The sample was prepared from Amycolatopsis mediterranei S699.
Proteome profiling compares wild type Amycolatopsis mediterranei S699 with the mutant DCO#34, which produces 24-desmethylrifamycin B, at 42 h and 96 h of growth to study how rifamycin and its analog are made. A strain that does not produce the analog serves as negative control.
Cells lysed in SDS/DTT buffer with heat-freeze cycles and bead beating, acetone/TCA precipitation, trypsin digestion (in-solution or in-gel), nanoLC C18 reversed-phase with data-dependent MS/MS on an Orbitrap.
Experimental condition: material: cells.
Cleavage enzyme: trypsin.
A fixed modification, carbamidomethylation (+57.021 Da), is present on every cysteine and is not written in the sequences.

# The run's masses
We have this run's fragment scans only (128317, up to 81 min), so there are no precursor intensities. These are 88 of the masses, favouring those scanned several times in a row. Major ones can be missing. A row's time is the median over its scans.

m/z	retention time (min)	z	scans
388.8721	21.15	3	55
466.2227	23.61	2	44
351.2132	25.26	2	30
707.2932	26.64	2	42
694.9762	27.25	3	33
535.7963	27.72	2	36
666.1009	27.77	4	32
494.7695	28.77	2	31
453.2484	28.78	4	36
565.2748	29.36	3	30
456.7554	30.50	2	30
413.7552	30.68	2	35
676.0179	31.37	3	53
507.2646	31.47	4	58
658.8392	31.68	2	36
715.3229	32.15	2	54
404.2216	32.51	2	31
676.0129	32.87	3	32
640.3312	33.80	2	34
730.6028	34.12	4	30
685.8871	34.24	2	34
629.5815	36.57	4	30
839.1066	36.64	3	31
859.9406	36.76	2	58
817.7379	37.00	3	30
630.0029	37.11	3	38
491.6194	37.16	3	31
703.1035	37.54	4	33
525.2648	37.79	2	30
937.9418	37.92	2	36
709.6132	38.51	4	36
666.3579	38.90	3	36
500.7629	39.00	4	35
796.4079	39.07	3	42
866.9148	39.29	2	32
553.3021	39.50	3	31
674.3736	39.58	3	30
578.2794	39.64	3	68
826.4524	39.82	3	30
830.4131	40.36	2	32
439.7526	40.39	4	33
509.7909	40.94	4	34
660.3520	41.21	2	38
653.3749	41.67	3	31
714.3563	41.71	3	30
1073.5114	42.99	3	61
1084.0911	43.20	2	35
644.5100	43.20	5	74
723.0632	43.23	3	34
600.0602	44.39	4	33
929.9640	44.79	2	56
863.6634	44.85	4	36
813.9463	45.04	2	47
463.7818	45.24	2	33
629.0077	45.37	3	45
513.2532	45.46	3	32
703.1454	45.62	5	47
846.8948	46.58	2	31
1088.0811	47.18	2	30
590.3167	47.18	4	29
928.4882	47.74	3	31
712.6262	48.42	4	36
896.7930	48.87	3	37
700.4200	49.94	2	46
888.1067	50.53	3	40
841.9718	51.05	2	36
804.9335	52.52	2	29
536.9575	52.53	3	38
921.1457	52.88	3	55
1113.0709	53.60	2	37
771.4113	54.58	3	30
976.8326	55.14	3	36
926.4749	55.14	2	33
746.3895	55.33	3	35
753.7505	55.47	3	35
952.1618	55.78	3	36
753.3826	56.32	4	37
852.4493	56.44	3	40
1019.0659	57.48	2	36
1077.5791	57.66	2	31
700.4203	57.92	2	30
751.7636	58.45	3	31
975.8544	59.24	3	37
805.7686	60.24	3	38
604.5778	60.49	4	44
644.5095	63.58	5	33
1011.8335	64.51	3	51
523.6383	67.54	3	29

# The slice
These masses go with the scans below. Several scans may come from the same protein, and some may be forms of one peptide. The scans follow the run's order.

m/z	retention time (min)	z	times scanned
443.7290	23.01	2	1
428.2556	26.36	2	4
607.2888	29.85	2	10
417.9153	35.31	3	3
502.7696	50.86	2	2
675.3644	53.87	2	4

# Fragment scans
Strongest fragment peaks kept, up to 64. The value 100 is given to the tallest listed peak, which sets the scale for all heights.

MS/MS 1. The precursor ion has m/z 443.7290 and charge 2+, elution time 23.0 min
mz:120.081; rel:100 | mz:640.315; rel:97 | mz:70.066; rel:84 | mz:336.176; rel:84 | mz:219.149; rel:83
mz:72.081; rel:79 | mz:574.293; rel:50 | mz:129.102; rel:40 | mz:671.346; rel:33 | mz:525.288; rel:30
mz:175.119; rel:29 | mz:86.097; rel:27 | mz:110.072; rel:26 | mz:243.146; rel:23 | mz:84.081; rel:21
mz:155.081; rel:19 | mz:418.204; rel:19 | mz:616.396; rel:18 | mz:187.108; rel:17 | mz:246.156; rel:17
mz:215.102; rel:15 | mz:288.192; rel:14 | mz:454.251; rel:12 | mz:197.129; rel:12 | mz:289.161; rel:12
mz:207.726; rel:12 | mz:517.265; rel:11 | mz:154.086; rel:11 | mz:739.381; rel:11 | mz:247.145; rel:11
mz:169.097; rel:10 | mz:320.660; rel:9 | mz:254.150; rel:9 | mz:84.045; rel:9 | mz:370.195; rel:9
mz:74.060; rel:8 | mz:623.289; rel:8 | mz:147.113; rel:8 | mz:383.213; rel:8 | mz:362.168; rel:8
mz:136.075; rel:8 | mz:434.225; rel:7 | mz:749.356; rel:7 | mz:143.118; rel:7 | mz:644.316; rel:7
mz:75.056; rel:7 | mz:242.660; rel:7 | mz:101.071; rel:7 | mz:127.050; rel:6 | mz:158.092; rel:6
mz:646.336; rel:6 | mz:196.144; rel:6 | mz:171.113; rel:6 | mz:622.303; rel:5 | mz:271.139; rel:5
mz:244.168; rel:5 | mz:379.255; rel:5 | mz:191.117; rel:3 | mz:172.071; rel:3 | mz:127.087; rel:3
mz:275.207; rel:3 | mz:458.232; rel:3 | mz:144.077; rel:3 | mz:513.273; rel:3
Identified fragments: 175.119 -> y1, 246.156 -> y2, 383.213 -> y3, 454.251 -> y4, 525.288 -> y5, 640.315 -> y6, 320.660 -> y6²⁺, 739.381 -> y7, 370.195 -> y7²⁺, 247.145 -> b2, 362.168 -> b3, 158.092 -> y1-NH3, 622.303 -> y6-H2O, 623.289 -> b6-H2O, 219.149 -> a2, 72.081 -> V immonium, 110.072 -> H immonium, 120.081 -> F immonium
Top hit: FVDAAHAR - 99%
From: Malto-oligosyltrehalose trehalohydrolase (RAM_13180, A0A9R0U7Z1)
Looks chimeric with: VDPGVEGGR (2+, m/z 443.22): 215.102 -> b2, 289.161 -> y3, 418.204 -> y4, 574.293 -> y6, 671.346 -> y7

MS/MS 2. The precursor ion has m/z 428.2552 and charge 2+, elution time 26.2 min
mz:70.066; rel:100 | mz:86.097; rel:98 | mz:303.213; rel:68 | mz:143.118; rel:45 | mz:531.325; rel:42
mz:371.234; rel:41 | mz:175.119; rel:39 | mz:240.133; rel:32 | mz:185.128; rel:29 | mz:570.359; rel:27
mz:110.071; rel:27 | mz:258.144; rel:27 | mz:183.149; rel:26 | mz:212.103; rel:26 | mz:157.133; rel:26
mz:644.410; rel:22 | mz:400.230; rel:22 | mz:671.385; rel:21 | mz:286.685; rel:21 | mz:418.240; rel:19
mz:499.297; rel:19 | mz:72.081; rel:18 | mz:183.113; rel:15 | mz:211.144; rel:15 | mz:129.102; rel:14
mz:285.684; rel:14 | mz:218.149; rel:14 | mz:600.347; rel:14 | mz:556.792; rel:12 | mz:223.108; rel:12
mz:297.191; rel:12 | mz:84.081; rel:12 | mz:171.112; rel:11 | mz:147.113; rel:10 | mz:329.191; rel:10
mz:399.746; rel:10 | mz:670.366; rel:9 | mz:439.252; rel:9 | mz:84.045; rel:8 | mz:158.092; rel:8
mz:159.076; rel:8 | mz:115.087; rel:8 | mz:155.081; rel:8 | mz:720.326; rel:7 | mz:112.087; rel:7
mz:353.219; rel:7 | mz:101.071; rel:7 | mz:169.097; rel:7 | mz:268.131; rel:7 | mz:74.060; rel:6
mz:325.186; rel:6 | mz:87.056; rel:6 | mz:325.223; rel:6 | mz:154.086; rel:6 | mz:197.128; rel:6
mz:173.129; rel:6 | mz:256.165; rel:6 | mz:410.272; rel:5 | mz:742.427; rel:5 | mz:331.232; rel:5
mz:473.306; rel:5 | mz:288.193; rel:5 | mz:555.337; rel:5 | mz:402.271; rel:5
Identified fragments: 175.119 -> y1, 329.191 -> y3, 400.230 -> y4, 499.297 -> y5, 600.347 -> y6, 671.385 -> y7, 742.427 -> y8, 185.128 -> b2, 256.165 -> b3, 158.092 -> y1-NH3, 157.133 -> a2, 325.186 -> internal-VAPG, 70.066 -> P immonium, 72.081 -> V immonium, 74.060 -> T immonium, 86.097 -> L/I immonium, 112.087 -> R-NH3 immonium
Top hit: LAATVAPGR - 99%
From: Malto-oligosyltrehalose trehalohydrolase (RAM_13180, A0A9R0U7Z1)

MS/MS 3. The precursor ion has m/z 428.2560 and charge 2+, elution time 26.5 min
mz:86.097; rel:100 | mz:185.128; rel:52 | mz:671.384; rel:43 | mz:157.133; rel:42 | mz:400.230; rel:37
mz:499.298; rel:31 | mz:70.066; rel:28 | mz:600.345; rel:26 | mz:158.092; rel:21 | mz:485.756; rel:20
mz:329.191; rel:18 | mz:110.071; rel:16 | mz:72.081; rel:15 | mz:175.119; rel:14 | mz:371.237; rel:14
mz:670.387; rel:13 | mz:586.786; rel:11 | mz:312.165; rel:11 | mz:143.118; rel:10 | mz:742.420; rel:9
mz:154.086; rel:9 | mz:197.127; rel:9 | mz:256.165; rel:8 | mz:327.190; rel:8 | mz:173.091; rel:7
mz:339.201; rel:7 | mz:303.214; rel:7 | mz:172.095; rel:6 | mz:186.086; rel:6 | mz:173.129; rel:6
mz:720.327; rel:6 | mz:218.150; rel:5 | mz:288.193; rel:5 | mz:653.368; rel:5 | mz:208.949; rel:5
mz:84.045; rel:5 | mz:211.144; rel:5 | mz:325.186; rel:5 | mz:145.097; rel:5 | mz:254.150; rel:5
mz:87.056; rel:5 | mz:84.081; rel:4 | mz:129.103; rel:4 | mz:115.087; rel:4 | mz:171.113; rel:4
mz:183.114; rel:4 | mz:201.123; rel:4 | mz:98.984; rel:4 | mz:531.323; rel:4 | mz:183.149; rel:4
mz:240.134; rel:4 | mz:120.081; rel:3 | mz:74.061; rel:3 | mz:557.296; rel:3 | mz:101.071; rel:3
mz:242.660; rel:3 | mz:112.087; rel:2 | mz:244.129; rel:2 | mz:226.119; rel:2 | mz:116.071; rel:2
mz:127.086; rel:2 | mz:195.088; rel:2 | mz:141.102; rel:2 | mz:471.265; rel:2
The same precursor as scan 2 and at about the same time. The peaks in common include that scan's b3, y1, y3, y4, y5, y6, y7 and y8.
Identified fragments: 175.119 -> y1, 329.191 -> y3, 400.230 -> y4, 499.298 -> y5, 600.345 -> y6, 671.384 -> y7, 742.420 -> y8, 185.128 -> b2, 256.165 -> b3, 158.092 -> y1-NH3, 312.165 -> y3-NH3, 653.368 -> y7-H2O, 327.190 -> y7-H2O²⁺, 339.201 -> b4-H2O, 157.133 -> a2, 143.118 -> internal-VA-CO, 145.097 -> internal-AT-CO, 171.113 -> internal-VA, 173.091 -> internal-AT, 173.129 -> internal-TV-CO, 183.114 -> internal-TV-H2O, 201.123 -> internal-TV, 226.119 -> internal-APG, 244.129 -> internal-AAT, 325.186 -> internal-VAPG, 70.066 -> P immonium, 72.081 -> V immonium, 74.061 -> T immonium, 86.097 -> L/I immonium, 112.087 -> R-NH3 immonium
Top hit: LAATVAPGR - 99%
From: Malto-oligosyltrehalose trehalohydrolase (RAM_13180, A0A9R0U7Z1)

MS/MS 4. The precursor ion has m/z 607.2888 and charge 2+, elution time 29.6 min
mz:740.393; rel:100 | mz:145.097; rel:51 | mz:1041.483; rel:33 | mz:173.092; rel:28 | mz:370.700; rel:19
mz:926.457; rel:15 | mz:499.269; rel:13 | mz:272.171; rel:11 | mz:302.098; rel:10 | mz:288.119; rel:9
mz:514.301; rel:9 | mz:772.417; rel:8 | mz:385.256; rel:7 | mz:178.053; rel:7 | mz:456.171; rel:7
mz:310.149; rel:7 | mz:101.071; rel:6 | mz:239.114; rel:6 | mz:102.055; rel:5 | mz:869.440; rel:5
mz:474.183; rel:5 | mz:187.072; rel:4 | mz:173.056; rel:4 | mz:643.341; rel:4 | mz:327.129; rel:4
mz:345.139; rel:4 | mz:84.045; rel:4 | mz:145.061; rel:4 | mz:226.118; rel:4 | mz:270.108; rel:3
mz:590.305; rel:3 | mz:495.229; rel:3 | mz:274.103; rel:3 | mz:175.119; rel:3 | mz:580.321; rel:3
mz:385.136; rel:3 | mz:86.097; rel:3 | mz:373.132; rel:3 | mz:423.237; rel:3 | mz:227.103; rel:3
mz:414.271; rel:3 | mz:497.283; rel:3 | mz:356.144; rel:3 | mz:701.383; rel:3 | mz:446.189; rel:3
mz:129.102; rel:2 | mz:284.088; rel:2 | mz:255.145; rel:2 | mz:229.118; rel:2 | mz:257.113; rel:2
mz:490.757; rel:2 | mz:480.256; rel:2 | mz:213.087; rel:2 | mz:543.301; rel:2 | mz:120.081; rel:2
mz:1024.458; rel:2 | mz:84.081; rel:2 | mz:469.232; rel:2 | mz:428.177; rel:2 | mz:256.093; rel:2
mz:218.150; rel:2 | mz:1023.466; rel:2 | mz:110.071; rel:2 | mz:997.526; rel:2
Identified fragments: 175.119 -> y1, 272.171 -> y2, 385.256 -> y3, 514.301 -> y4, 643.341 -> y5, 740.393 -> y6, 370.700 -> y6²⁺, 869.440 -> y7, 926.457 -> y8, 1041.483 -> y9, 173.092 -> b2, 288.119 -> b3, 345.139 -> b4, 474.183 -> b5, 255.145 -> y2-NH3, 1023.466 -> y9-H2O, 1024.458 -> y9-NH3, 270.108 -> b3-H2O, 327.129 -> b4-H2O, 456.171 -> b5-H2O, 145.097 -> a2, 446.189 -> a5, 145.061 -> internal-DG-CO, 173.056 -> internal-DG, 187.072 -> internal-AD, 227.103 -> internal-EP, 284.088 -> internal-DGE-H2O, 302.098 -> internal-DGE, 356.144 -> internal-EPE, 373.132 -> internal-ADGE, 469.232 -> internal-PEEL, 84.045 -> E-H2O immonium, 86.097 -> L/I immonium, 102.055 -> E immonium
Top hit: TADGEPEELPR - 99%
From: cytochrome-c oxidase (RAM_11170, A0A9R0U7J3)

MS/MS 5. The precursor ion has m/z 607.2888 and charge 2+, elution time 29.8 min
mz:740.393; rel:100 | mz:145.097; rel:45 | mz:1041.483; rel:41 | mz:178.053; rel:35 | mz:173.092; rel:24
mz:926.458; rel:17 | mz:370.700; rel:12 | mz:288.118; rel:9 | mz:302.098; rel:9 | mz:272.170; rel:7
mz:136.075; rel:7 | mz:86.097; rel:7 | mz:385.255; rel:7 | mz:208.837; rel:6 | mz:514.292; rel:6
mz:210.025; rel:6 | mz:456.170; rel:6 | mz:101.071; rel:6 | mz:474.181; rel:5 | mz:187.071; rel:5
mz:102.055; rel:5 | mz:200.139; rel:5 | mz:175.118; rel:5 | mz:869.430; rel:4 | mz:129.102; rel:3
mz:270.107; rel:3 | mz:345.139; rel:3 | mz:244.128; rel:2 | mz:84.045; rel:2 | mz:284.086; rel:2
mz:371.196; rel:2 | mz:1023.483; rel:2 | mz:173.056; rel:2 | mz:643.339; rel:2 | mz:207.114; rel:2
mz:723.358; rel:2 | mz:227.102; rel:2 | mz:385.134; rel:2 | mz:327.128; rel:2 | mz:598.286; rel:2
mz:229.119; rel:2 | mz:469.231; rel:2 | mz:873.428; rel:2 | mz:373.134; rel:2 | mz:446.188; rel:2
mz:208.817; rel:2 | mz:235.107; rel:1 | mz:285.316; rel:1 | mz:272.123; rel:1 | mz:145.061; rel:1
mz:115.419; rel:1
Same precursor as scan 4 and at about the same time. The peaks in common include scan 4's y3, y4, y5, y6, y6²⁺, y7, y8 and y9.
Identified fragments: 175.118 -> y1, 272.170 -> y2, 385.255 -> y3, 514.292 -> y4, 643.339 -> y5, 740.393 -> y6, 370.700 -> y6²⁺, 869.430 -> y7, 926.458 -> y8, 1041.483 -> y9, 173.092 -> b2, 288.118 -> b3, 345.139 -> b4, 474.181 -> b5, 723.358 -> y6-NH3, 270.107 -> b3-H2O, 327.128 -> b4-H2O, 456.170 -> b5-H2O, 145.097 -> a2, 446.188 -> a5, 598.286 -> parent-H2O²⁺, 145.061 -> internal-DG-CO, 173.056 -> internal-DG, 187.071 -> internal-AD, 227.102 -> internal-EP, 284.086 -> internal-DGE-H2O, 302.098 -> internal-DGE, 373.134 -> internal-ADGE, 469.231 -> internal-PEEL, 84.045 -> E-H2O immonium, 86.097 -> L/I immonium, 102.055 -> E immonium
Top hit: TADGEPEELPR - 99%
From: cytochrome-c oxidase (RAM_11170, A0A9R0U7J3)

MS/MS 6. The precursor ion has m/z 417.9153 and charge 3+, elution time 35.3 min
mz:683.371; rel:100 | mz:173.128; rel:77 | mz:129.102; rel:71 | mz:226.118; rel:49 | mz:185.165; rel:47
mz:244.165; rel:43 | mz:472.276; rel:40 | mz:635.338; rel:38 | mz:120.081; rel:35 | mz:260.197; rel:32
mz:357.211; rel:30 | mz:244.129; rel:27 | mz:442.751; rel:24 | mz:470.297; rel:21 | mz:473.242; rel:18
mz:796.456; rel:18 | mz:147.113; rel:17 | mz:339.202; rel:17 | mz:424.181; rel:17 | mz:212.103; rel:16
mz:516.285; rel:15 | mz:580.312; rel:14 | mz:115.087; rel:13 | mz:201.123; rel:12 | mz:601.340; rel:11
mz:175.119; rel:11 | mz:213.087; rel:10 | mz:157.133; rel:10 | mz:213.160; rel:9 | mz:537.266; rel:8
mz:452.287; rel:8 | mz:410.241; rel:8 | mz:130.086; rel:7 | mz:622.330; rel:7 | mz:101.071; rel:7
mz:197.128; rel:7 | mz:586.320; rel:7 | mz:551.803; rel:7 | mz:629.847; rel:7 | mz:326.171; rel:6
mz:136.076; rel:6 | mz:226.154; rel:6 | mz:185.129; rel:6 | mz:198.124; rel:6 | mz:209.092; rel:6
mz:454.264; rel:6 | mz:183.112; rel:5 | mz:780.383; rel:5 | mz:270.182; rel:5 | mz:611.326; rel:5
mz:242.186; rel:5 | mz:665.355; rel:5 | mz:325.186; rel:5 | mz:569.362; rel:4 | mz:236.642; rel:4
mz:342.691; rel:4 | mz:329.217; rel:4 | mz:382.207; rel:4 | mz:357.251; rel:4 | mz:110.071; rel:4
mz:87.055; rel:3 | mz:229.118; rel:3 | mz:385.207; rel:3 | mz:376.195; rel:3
Identified fragments: 147.113 -> y1, 260.197 -> y2, 472.276 -> y4, 236.642 -> y4²⁺, 586.320 -> y5, 683.371 -> y6, 796.456 -> y7, 213.160 -> b2, 569.362 -> b5, 129.102 -> y1-H2O, 130.086 -> y1-NH3, 242.186 -> y2-H2O, 357.211 -> y3-H2O, 454.264 -> y4-H2O, 665.355 -> y6-H2O, 185.165 -> a2, 325.186 -> internal-IPN, 326.171 -> internal-PDL, 424.181 -> internal-PNPD, 470.297 -> internal-LDKI, 537.266 -> internal-PNPDL, 87.055 -> N immonium
Top hit: VLDKIPNPDLK - 99%
From: cytochrome-c oxidase (RAM_11170, A0A9R0U7J3)

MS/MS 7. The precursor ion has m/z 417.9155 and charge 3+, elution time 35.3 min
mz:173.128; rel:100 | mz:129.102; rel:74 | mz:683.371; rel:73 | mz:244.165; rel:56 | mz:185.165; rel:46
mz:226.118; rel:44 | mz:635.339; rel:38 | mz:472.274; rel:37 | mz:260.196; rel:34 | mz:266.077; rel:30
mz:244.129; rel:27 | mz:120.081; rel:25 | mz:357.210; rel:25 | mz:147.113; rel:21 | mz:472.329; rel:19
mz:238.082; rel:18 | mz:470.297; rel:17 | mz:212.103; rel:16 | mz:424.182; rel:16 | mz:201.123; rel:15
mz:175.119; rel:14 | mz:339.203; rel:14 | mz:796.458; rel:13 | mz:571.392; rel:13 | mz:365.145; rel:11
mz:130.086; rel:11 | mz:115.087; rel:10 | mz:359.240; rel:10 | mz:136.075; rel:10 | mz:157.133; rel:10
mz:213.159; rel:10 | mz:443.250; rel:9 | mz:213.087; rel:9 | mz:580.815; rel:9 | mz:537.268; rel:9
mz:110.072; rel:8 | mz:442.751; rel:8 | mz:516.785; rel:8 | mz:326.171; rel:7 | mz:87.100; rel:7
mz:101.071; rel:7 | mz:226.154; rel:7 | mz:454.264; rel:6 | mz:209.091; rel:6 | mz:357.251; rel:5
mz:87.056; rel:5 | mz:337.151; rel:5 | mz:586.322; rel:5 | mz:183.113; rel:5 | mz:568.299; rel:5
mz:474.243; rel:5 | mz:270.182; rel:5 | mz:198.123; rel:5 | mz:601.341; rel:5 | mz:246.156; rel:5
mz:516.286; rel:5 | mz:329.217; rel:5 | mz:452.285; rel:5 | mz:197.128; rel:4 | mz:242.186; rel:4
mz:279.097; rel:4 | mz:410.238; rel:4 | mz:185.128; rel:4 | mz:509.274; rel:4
Same precursor as scan 6 and at about the same time. The peaks in common include that scan's b2, y1, y2, y4, y5, y6 and y7.
Identified fragments: 147.113 -> y1, 260.196 -> y2, 472.274 -> y4, 586.322 -> y5, 683.371 -> y6, 796.458 -> y7, 213.159 -> b2, 129.102 -> y1-H2O, 130.086 -> y1-NH3, 242.186 -> y2-H2O, 357.210 -> y3-H2O, 454.264 -> y4-H2O, 185.165 -> a2, 326.171 -> internal-PDL, 424.182 -> internal-PNPD, 470.297 -> internal-LDKI, 537.268 -> internal-PNPDL, 87.056 -> N immonium
Top hit: VLDKIPNPDLK - 99%
From: cytochrome-c oxidase (RAM_11170, A0A9R0U7J3)

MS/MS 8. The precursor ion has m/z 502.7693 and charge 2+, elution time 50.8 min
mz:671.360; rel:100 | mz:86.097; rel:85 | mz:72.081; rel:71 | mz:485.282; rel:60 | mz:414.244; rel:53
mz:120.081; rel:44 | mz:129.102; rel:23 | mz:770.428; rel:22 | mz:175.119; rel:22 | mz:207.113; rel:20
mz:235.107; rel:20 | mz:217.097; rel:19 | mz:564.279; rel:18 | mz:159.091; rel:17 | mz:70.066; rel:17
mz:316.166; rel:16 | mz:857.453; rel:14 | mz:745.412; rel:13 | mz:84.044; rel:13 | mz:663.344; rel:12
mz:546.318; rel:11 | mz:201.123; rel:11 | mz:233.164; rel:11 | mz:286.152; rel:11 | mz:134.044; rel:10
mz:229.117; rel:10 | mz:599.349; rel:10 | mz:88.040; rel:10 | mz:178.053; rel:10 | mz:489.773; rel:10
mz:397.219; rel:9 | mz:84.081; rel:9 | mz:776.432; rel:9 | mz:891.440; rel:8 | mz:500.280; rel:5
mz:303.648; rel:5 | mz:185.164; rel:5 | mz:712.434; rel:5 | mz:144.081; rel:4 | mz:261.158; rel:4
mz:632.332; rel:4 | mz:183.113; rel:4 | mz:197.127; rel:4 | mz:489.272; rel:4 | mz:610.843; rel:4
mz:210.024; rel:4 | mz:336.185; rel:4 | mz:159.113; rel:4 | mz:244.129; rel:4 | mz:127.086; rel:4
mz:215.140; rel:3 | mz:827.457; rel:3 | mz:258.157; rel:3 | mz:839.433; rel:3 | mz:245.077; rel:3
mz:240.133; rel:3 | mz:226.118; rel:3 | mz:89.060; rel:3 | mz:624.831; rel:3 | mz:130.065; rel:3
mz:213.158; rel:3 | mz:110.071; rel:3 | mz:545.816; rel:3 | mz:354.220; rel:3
Identified fragments: 175.119 -> y1, 414.244 -> y4, 485.282 -> y5, 671.360 -> y6, 336.185 -> y6²⁺, 770.428 -> y7, 857.453 -> y8, 235.107 -> b2, 397.219 -> y4-NH3, 217.097 -> b2-H2O, 316.166 -> b3-H2O, 207.113 -> a2, 240.133 -> internal-APA, 258.157 -> internal-VW-CO, 286.152 -> internal-VW, 70.066 -> P immonium, 72.081 -> V immonium, 120.081 -> F immonium, 159.091 -> W immonium
Top hit: FSVWAPAAR - 99%
From: Malto-oligosyltrehalose trehalohydrolase (RAM_13180, A0A9R0U7Z1)

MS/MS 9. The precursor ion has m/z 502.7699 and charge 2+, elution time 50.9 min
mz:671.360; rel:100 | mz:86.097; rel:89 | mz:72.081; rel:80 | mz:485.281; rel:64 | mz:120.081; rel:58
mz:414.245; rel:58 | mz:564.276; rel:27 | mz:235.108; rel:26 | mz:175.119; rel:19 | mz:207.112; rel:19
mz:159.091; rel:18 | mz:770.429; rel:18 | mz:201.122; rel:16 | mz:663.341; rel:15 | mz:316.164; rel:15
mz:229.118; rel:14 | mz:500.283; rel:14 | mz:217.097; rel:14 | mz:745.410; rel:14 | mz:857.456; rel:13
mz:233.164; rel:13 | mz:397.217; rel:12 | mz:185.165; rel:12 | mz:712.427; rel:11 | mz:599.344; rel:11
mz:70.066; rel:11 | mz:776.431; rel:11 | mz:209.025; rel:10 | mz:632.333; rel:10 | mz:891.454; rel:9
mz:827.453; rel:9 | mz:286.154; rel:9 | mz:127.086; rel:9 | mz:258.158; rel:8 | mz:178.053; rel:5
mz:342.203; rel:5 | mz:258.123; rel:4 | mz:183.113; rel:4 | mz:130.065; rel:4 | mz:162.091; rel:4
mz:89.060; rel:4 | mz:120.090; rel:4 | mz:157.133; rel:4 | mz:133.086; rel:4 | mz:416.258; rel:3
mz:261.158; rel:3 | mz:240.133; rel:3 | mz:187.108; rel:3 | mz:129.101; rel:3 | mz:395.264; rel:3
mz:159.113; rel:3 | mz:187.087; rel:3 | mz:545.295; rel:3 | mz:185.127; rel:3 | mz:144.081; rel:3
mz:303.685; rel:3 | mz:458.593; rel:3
Same precursor as scan 8 and at about the same time. Shared peaks include that scan's b2, y1, y4, y5, y6, y7 and y8.
Identified fragments: 175.119 -> y1, 414.245 -> y4, 485.281 -> y5, 671.360 -> y6, 770.429 -> y7, 857.456 -> y8, 235.108 -> b2, 397.217 -> y4-NH3, 217.097 -> b2-H2O, 316.164 -> b3-H2O, 207.112 -> a2, 159.113 -> internal-SV-CO, 187.108 -> internal-SV, 240.133 -> internal-APA, 258.123 -> internal-WA, 258.158 -> internal-VW-CO, 286.154 -> internal-VW, 70.066 -> P immonium, 72.081 -> V immonium, 120.081 -> F immonium, 159.091 -> W immonium
Top hit: FSVWAPAAR - 99%
From: Malto-oligosyltrehalose trehalohydrolase (RAM_13180, A0A9R0U7Z1)

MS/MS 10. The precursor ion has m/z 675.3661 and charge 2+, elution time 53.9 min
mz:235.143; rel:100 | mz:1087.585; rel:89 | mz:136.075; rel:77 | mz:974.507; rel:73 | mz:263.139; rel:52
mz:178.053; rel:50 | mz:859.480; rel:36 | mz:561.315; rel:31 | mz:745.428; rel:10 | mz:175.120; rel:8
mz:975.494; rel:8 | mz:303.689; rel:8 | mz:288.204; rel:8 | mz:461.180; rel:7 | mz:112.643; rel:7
Identified fragments: 175.120 -> y1, 288.204 -> y2, 561.315 -> y4, 859.480 -> y7, 974.507 -> y8, 1087.585 -> y9, 263.139 -> b2, 235.143 -> a2, 136.075 -> Y immonium
Top hit: YVIDNALSWLR - 99%
From: Malto-oligosyltrehalose trehalohydrolase (RAM_13180, A0A9R0U7Z1)

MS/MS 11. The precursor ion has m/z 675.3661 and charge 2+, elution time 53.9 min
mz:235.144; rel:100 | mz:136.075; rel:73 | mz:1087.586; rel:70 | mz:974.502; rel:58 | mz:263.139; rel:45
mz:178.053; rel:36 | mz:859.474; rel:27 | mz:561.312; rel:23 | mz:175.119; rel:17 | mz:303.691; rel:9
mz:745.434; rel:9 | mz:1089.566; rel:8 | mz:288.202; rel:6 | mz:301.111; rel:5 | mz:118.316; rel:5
The same precursor as scan 10 and at about the same time. The peaks in common include that scan's b2, y1, y2, y4, y7, y8 and y9.
Identified fragments: 175.119 -> y1, 288.202 -> y2, 561.312 -> y4, 745.434 -> y6, 859.474 -> y7, 974.502 -> y8, 1087.586 -> y9, 263.139 -> b2, 235.144 -> a2, 301.111 -> internal-DNA, 136.075 -> Y immonium
Top hit: YVIDNALSWLR - 99%
From: Malto-oligosyltrehalose trehalohydrolase (RAM_13180, A0A9R0U7Z1)

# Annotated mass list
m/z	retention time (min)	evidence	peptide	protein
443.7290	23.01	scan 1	FVDAAHAR	Malto-oligosyltrehalose trehalohydrolase (A0A9R0U7Z1)
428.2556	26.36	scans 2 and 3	LAATVAPGR	Malto-oligosyltrehalose trehalohydrolase (A0A9R0U7Z1)
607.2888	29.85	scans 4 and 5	TADGEPEELPR	cytochrome-c oxidase (A0A9R0U7J3)
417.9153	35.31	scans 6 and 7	VLDKIPNPDLK	cytochrome-c oxidase (A0A9R0U7J3)
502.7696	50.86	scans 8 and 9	FSVWAPAAR	Malto-oligosyltrehalose trehalohydrolase (A0A9R0U7Z1)
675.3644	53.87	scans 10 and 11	YVIDNALSWLR	Malto-oligosyltrehalose trehalohydrolase (A0A9R0U7Z1)

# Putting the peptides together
- Scans 1, 2, 3, 8, 9, 10 and 11: 4 peptides of Malto-oligosyltrehalose trehalohydrolase (RAM_13180, A0A9R0U7Z1). These scans cover residues 3-11, 161-168, 218-228 and 382-390 of its 570 residues.
- Scans 4, 5, 6 and 7: 2 peptides of cytochrome-c oxidase (RAM_11170, A0A9R0U7J3). These scans cover residues 84-94 and 128-138 of its 314 residues.